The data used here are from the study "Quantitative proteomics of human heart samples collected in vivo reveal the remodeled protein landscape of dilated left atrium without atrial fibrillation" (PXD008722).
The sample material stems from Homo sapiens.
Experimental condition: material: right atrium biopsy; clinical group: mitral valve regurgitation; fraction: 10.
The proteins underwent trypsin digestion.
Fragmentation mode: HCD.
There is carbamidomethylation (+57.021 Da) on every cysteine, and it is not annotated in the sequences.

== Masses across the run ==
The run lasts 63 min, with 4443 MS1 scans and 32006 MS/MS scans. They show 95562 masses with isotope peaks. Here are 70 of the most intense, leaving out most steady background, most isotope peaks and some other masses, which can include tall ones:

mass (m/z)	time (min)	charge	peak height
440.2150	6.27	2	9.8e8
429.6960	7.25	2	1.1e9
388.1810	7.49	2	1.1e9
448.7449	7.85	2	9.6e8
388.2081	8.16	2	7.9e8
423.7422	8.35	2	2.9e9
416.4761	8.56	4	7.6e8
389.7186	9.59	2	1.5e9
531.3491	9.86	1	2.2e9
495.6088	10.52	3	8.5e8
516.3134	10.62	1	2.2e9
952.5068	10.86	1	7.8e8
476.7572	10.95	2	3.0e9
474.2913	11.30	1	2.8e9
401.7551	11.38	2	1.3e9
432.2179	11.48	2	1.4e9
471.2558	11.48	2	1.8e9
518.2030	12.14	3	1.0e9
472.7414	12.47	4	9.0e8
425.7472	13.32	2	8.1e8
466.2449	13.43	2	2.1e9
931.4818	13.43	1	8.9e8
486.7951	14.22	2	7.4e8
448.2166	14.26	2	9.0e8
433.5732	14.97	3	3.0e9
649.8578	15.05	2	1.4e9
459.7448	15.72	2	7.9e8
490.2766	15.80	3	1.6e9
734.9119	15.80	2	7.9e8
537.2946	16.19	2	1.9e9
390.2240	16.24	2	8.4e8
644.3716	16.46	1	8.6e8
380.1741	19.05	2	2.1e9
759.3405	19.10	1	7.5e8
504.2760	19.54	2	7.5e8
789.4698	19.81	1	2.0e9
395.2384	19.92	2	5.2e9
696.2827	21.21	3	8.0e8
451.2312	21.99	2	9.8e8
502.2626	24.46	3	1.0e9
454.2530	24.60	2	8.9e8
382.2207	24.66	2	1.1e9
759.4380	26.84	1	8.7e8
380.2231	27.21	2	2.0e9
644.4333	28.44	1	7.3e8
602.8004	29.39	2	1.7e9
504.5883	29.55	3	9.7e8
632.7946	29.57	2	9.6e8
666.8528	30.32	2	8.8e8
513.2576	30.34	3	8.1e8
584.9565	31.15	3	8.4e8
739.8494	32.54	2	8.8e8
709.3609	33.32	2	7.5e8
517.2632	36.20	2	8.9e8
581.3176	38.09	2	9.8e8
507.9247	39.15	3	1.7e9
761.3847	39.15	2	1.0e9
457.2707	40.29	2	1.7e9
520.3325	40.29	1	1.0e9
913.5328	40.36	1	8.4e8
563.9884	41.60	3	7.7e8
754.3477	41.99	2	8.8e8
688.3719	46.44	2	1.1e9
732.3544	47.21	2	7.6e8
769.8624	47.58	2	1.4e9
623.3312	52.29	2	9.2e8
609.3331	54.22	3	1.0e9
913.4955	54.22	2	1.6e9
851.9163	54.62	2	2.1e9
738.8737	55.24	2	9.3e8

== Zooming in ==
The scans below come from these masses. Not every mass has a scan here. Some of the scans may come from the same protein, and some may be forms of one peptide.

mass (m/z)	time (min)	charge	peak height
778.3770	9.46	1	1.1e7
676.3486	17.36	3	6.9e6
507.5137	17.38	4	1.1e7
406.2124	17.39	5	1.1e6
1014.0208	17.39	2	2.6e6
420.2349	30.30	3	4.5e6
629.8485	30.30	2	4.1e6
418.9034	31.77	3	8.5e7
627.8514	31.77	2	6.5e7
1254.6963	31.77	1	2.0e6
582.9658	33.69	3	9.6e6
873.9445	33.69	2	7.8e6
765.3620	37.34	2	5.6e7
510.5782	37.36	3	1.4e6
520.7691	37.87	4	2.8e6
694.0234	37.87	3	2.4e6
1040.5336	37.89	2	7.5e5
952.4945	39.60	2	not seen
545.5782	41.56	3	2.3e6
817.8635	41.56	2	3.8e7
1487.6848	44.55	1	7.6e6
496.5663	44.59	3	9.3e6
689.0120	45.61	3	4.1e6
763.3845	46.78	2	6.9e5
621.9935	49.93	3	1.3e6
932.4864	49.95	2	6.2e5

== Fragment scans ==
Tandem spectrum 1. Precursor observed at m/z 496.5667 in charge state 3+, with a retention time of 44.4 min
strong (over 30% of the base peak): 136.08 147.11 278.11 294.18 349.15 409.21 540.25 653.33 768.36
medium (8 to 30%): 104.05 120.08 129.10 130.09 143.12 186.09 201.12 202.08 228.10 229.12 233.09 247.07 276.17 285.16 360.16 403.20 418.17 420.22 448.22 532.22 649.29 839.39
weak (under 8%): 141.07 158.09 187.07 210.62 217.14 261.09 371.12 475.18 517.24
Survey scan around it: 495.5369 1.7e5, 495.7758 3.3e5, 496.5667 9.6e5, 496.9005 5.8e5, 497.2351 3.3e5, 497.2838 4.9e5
Peak labels:
  104.05 imm. M
  120.08 imm. F
  129.10 y1-H2O
  130.09 y1-NH3
  136.08 imm. Y
  147.11 y1
  158.09 internal-NA-CO
  186.09 internal-NA
  187.07 internal-AD
  201.12 internal-DL-CO
  202.08 internal-SN
  229.12 internal-DL
  247.07 internal-MD
  261.09 b2-NH3
  276.17 y2-H2O
  278.11 b2
  285.16 internal-NAV
  294.18 y2
  349.15 b3
  360.16 internal-DLM
  409.21 y3
  420.22 a4
  448.22 b4
  475.18 internal-DLMD
  517.24 b5-H2O
  540.25 y4
  649.29 b6
  653.33 y5
  768.36 y6
  839.39 y7
Match: YNAVSNADLMDFK, 99%

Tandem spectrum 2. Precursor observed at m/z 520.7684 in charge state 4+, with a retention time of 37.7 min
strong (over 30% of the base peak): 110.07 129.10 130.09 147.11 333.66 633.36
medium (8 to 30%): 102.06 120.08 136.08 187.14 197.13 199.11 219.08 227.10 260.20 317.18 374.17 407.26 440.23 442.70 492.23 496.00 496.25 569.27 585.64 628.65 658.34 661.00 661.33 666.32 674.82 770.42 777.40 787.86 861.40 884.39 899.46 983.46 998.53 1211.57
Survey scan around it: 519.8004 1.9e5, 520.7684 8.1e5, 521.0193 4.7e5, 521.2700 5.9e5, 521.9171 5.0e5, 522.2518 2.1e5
Peak labels:
  102.06 imm. E
  110.07 imm. H
  120.08 imm. F
  129.10 y1-H2O
  130.09 y1-NH3
  147.11 y1
  197.13 b2
  199.11 internal-PE-CO
  219.08 internal-SM
  227.10 internal-PE
  260.20 y2
  317.18 y5(2+)
  374.17 internal-PEF
  407.26 y3
  440.23 internal-ARPN[Deamidated]
  492.23 b9(2+)
  496.00 y17(4+)
  496.25 y17(4+) 13C
  585.64 y15(3+)
  628.65 y16(3+)
  633.36 y5
  658.34 y11(2+)
  661.00 y17(3+)
  661.33 y17(3+) 13C
  666.32 internal-PEARPN[Deamidated]
  770.42 y6
  899.46 y7
  983.46 b9
  998.53 y8
Match: VPEARPN[Deamidated]SMVVEHPEFLK, 90%

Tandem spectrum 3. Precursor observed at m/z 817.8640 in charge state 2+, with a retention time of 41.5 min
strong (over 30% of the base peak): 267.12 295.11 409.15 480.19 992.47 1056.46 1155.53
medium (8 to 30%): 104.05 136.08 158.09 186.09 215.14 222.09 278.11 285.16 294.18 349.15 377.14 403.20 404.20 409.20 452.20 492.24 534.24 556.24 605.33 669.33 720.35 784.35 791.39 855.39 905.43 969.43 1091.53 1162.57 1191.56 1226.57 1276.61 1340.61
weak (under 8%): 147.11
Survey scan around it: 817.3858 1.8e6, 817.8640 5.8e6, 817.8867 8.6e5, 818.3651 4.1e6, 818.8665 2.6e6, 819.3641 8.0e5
Against scan 1, this peptide measures about 147.04 Da heavier. The peaks in common include that scan's y1, y2 and y3.
Peak labels:
  104.05 imm. M
  136.08 imm. Y
  147.11 y1
  158.09 internal-NA-CO
  186.09 internal-NA
  267.12 a2
  278.11 internal-YN
  285.16 internal-NAV
  294.18 y2
  295.11 b2
  349.15 internal-YNA
  409.15 b3
  409.20 y3
  452.20 a4
  480.19 b4
  492.24 y4-CH4SO
  556.24 y4
  605.33 y5-CH4SO
  669.33 y5
  720.35 y6-CH4SO
  784.35 y6
  791.39 y7-CH4SO
  855.39 y7
  905.43 y8-CH4SO
  969.43 y8
  992.47 y9-CH4SO
  1056.46 y9
  1091.53 y10-CH4SO
  1155.53 y10
  1162.57 y11-CH4SO
  1226.57 y11
  1276.61 y12-CH4SO
  1340.61 y12
Match: MYNAVSNADLM[Oxidation]DFK, 99%

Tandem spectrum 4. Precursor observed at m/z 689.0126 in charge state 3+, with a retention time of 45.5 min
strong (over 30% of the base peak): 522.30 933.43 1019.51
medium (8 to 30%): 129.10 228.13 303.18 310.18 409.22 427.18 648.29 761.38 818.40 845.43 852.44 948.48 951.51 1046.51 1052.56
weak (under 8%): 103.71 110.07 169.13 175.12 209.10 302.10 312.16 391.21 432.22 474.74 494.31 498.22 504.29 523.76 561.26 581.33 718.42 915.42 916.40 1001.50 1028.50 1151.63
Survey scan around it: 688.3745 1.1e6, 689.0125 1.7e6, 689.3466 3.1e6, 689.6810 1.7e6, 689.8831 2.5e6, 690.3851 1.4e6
Peak labels: no ion series assigned
Match: not identified

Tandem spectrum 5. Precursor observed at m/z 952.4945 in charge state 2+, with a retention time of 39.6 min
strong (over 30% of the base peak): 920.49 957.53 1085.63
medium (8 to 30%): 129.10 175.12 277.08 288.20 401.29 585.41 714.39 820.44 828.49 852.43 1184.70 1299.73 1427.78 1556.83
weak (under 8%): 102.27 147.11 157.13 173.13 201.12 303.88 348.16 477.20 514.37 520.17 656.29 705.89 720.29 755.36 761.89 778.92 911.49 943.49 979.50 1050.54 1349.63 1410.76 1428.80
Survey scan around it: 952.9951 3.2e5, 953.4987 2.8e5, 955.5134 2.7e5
Peak labels:
  173.13 a2
  175.12 y1
  201.12 b2
  277.08 internal-M[Oxidation]E
  288.20 y2
  348.16 b3
  401.29 y3
  477.20 b4
  514.37 y4
  520.17 internal-M[Oxidation]EQD
  585.41 y5
  656.29 b6-CH4SO
  705.89 y12-NH3(2+)
  714.39 y12(2+)
  720.29 b6
  755.36 b7-CH4SO
  778.92 y13(2+)
  820.44 y14-CH4SO(2+)
  828.49 y7
  852.43 y14(2+)
  920.49 p-CH4SO(2+)
  943.49 p-H2O(2+)
  957.53 y8
  1085.63 y9
  1184.70 y10
  1299.73 y11
  1410.76 y12-NH3
  1427.78 y12
  1556.83 y13
Match: SLM[Oxidation]EQDVKENEALLLR, 99%

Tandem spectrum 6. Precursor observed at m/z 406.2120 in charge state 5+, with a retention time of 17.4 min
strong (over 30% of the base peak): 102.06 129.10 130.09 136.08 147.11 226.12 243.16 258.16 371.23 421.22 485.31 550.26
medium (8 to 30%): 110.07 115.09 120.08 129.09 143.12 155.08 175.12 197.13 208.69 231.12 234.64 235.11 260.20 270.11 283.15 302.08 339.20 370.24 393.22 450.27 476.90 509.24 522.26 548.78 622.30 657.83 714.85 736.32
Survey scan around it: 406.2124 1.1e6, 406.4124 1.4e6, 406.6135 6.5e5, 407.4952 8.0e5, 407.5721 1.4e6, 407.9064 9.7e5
Peak labels:
  102.06 imm. E
  110.07 imm. H
  129.10 y1-H2O
  130.09 y1-NH3
  136.08 imm. Y
  147.11 y1
  226.12 internal-PQ
  234.64 y4-NH3(2+)
  243.16 y4(2+)
  258.16 b2
  260.20 y2
  339.20 internal-PQL
  370.24 y3-H2O
  371.23 y3-NH3
  393.22 a3
  421.22 b3
  476.90 b12(3+)
  485.31 y4
  522.26 a4
  548.78 b9-H2O(2+)
  550.26 b4
  657.83 b11(2+)
  714.85 b12(2+)
  736.32 b6
Match: RTYEEGLKHEANNPQLK, 99%

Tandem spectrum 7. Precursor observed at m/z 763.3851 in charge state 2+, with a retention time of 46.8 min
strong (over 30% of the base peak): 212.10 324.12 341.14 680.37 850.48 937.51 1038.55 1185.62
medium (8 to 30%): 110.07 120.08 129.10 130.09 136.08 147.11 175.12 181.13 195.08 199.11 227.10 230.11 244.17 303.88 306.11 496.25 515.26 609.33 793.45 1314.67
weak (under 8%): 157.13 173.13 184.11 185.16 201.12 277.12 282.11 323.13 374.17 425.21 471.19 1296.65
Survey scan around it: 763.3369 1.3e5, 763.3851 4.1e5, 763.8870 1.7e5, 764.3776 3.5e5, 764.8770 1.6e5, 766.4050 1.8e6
Peak labels:
  120.08 imm. F
  136.08 imm. Y
  175.12 y1
  184.11 a2
  195.08 b2-NH3
  199.11 internal-PE-CO
  212.10 b2
  227.10 internal-PE
  277.12 internal-EF
  323.13 b3-H2O
  324.12 b3-NH3
  341.14 b3
  374.17 internal-PEF
  425.21 y3
  471.19 b4-NH3
  496.25 y4
  609.33 y5
  680.37 y6
  793.45 y7
  850.48 y8
  937.51 y9
  1038.55 y10
  1185.62 y11
  1296.65 y12-H2O
  1314.67 y12
Match: NPEFTSGLAIASYR, 99%

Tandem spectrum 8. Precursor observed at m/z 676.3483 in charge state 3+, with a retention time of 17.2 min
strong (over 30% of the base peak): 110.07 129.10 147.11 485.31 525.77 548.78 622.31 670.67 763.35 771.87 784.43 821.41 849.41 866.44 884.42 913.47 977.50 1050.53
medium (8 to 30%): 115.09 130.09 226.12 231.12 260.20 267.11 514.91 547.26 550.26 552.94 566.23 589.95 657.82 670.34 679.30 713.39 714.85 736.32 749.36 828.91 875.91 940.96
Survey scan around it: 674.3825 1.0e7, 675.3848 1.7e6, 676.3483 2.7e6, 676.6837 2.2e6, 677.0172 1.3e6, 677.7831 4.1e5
Same neutral mass as scan 6, in a different charge state and at about the same time. The peaks in common include that scan's b4, b6, b11(2+), b12(2+), y1, y2 and y4.
Peak labels:
  110.07 imm. H
  129.10 y1-H2O
  130.09 y1-NH3
  147.11 y1
  226.12 internal-PQ
  260.20 y2
  267.11 internal-HE
  485.31 y4
  525.77 y9(2+)
  548.78 b9-H2O(2+)
  550.26 b4
  622.31 b10(2+)
  657.82 b11(2+)
  670.34 p-H2O(3+)
  670.67 p-NH3(3+)
  679.30 b5
  713.39 y6
  714.85 b12(2+)
  736.32 b6
  763.35 b13-NH3(2+)
  771.87 b13(2+)
  784.43 y7
  821.41 a7
  849.41 b7
  875.91 b15-NH3(2+)
  884.42 b15(2+)
  913.47 y8
  940.96 b16(2+)
  977.50 b8
  1050.53 y9
Match: RTYEEGLKHEANNPQLK, 99%

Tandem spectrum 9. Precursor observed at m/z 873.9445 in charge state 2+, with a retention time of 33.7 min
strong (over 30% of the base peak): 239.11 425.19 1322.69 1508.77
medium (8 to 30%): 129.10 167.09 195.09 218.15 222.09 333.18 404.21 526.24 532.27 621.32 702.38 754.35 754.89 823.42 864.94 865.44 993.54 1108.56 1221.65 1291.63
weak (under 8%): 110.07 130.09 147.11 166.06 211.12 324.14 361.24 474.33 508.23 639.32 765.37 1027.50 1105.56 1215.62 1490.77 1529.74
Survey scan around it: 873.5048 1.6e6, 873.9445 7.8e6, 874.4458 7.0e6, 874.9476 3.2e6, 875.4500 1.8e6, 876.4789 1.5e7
Peak labels:
  110.07 imm. H
  129.10 y1-H2O
  130.09 y1-NH3
  147.11 y1
  211.12 a2
  218.15 y2
  239.11 b2
  324.14 internal-HW
  333.18 y3
  404.21 y4
  425.19 b3
  508.23 b4-H2O
  526.24 b4
  532.27 y5
  621.32 b5-H2O
  639.32 b5
  702.38 y7
  754.35 b6
  754.89 y13(2+)
  765.37 b13(2+)
  823.42 y14(2+)
  864.94 p-H2O(2+)
  865.44 y8
  993.54 y9
  1027.50 b8-H2O
  1108.56 y10
  1215.62 b10
  1221.65 y11
  1322.69 y12
  1490.77 y13-H2O
  1508.77 y13
  1529.74 b13
Match: THWTLDKYGIQADAK, 99%

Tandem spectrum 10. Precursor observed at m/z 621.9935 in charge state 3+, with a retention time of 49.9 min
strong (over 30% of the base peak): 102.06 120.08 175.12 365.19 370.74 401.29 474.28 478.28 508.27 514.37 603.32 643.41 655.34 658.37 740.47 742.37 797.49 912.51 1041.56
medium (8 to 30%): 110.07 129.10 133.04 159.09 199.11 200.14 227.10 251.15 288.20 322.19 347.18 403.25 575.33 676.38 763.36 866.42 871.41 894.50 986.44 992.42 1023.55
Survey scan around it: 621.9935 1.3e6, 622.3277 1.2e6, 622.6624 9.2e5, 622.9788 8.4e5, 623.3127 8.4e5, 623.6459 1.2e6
Peak labels:
  102.06 imm. E
  110.07 imm. H
  175.12 y1
  199.11 internal-PT
  200.14 a2
  227.10 internal-PE
  251.15 internal-LH
  288.20 y2
  347.18 b3-H2O
  365.19 b3
  370.74 y6(2+)
  401.29 y3
  478.28 b4
  514.37 y4
  575.33 b5
  643.41 y5
  658.37 b6-H2O
  676.38 b6
  740.47 y6
  797.49 y7
  894.50 y8-H2O
  912.51 y8
  1023.55 y9-H2O
  1041.56 y9
Match: NLHIPTM[Oxidation]EN[Deamidated]GPELILR, 99%

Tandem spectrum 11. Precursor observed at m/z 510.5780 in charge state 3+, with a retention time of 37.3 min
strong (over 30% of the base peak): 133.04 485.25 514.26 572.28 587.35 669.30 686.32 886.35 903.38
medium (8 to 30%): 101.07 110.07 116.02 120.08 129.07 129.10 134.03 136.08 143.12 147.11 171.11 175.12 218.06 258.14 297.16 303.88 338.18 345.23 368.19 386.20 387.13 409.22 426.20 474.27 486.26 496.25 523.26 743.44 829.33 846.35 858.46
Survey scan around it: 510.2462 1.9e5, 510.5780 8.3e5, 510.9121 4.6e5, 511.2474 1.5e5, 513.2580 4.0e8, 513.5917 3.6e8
Peak labels:
  101.07 imm. Q
  120.08 imm. F
  129.07 internal-GA
  133.04 imm. C(cam)
  136.08 imm. Y
  143.12 a2
  171.11 b2
  218.06 internal-GC
  258.14 internal-SGL
  338.18 y2
  386.20 internal-QSGL
  485.25 y3
  496.25 b6-H2O
  514.26 b6
  572.28 y4
  669.30 y5-NH3
  686.32 y5
  829.33 y6-NH3
  846.35 y6
  886.35 y7-NH3
  903.38 y7
Match: IGAQSGLGCNSFRY, 99%

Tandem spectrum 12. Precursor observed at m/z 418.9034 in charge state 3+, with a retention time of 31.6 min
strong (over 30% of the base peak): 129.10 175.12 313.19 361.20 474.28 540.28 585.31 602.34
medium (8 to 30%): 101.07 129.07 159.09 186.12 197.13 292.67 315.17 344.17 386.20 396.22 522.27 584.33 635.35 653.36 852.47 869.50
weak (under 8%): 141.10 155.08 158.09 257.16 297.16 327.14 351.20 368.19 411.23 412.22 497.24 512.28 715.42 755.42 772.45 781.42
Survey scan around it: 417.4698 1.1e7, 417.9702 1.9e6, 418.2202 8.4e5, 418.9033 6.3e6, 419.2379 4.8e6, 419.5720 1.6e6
Peak labels:
  101.07 a2
  129.07 b2
  155.08 internal-PG
  158.09 y1-NH3
  159.09 imm. W
  175.12 y1
  186.12 internal-GK
  257.16 b3
  297.16 internal-GKE-H2O
  315.17 internal-GKE
  344.17 y2-NH3
  361.20 y2
  368.19 b4-H2O
  386.20 b4
  396.22 internal-PGLQ
  412.22 internal-GKEP
  474.28 y3
  512.28 a6
  522.27 b6-H2O
  540.28 b6
  584.33 y4-H2O
  585.31 y4-NH3
  602.34 y4
  635.35 b7-H2O
  653.36 b7
  715.42 y5
  755.42 y6-NH3
  772.45 y6
  781.42 b8
  852.47 y7-NH3
  869.50 y7
Match: AGKEPGLQIWR, 99%

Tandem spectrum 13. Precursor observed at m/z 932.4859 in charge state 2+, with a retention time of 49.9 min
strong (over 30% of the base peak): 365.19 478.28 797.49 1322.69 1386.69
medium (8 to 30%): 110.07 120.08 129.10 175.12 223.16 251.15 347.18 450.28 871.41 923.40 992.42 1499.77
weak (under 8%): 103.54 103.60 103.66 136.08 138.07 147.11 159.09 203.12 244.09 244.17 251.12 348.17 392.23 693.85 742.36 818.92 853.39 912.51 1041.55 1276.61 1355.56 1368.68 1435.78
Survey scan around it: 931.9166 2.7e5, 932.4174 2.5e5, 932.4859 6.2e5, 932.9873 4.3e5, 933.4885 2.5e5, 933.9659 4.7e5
Same neutral mass as scan 10, in a different charge state and at about the same time. The peaks in common include scan 10's b3, b4, y1, y7, y8 and y9.
Peak labels:
  110.07 imm. H
  175.12 y1
  223.16 internal-LH-CO
  251.15 internal-LH
  347.18 b3-H2O
  348.17 b3-NH3
  365.19 b3
  450.28 a4
  478.28 b4
  693.85 y12(2+)
  797.49 y7
  818.92 y14(2+)
  912.51 y8
  1041.55 y9
  1322.69 y12-CH4SO
  1368.68 y12-H2O
  1386.69 y12
  1435.78 y13-CH4SO
  1499.77 y13
Match: NLHIPTM[Oxidation]EN[Deamidated]GPELILR, 90%

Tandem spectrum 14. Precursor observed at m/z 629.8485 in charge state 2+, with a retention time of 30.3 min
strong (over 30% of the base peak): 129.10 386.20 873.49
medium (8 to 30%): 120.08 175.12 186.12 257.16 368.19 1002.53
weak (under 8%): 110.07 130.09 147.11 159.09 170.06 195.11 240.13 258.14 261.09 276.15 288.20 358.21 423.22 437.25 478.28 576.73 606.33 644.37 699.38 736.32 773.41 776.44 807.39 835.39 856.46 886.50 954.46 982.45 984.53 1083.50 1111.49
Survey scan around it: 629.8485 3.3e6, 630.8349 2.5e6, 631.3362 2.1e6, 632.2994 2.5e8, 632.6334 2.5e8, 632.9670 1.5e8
Compared with scan 12, this peptide measures about 3.99 Da heavier. Shared peaks include scan 12's b3, b4 and y1. Shifted by that mass: scan 12's y3 to 478.28, y4 to 606.33, y6 to 776.44, y7 to 873.49.
Peak labels:
  159.09 imm. W
  175.12 y1
  186.12 internal-GK
  240.13 b3-NH3
  257.16 b3
  258.14 internal-KE
  358.21 a4
  368.19 b4-H2O
  386.20 b4
  437.25 y7(2+)
  478.28 y3
  606.33 y4
  699.38 internal-PGLQIW[Trp->Kynurenin]
  776.44 y6
  856.46 y7-NH3
  873.49 y7
  984.53 y8-H2O
  1002.53 y8
Match: AGKEPGLQIW[Trp->Kynurenin]R, 85%

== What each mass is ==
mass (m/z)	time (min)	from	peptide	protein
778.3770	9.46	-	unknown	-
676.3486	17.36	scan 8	RTYEEGLKHEANNPQLK	STIP1
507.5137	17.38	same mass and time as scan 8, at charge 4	RTYEEGLKHEANNPQLK	STIP1
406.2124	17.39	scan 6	RTYEEGLKHEANNPQLK	STIP1
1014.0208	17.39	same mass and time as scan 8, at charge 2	RTYEEGLKHEANNPQLK	STIP1
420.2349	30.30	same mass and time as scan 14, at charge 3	AGKEPGLQIW[Trp->Kynurenin]R	GSN
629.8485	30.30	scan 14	AGKEPGLQIW[Trp->Kynurenin]R	GSN
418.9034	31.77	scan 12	AGKEPGLQIWR	GSN
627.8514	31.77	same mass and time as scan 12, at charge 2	AGKEPGLQIWR	GSN
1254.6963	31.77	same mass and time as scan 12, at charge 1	AGKEPGLQIWR	GSN
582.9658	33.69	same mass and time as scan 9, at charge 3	THWTLDKYGIQADAK	FERMT2
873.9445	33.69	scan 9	THWTLDKYGIQADAK	FERMT2
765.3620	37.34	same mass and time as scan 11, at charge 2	IGAQSGLGCNSFRY	NPPA
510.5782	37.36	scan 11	IGAQSGLGCNSFRY	NPPA
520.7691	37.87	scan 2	VPEARPN[Deamidated]SMVVEHPEFLK	GSN
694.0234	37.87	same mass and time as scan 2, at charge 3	VPEARPN[Deamidated]SMVVEHPEFLK	GSN
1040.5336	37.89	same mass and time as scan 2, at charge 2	VPEARPN[Deamidated]SMVVEHPEFLK	GSN
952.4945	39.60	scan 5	SLM[Oxidation]EQDVKENEALLLR	FERMT2
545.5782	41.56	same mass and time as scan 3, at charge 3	MYNAVSNADLM[Oxidation]DFK	NPPA
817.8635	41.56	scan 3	MYNAVSNADLM[Oxidation]DFK	NPPA
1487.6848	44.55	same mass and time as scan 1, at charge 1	YNAVSNADLMDFK	NPPA
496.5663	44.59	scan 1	YNAVSNADLMDFK	NPPA
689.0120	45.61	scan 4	unknown	-
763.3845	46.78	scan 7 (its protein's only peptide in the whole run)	NPEFTSGLAIASYR	IFIT2 (rests on one peptide)
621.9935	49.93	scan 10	NLHIPTM[Oxidation]EN[Deamidated]GPELILR	BCAT2
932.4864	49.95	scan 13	NLHIPTM[Oxidation]EN[Deamidated]GPELILR	BCAT2

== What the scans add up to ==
- Scans 1, 3 and 11: 3 peptides of Natriuretic peptides A (NPPA, P01160). These scans cover residues 28-41 and 138-151 of its 151 residues.
- Scans 2, 12 and 14: 2 peptides of Gelsolin (GSN, P06396). These scans cover residues 44-72 of its 782 residues.
- Scans 5 and 9: 2 peptides of Fermitin family homolog 2 (FERMT2, Q96AC1). These scans cover residues 75-89 and 258-273 of its 680 residues.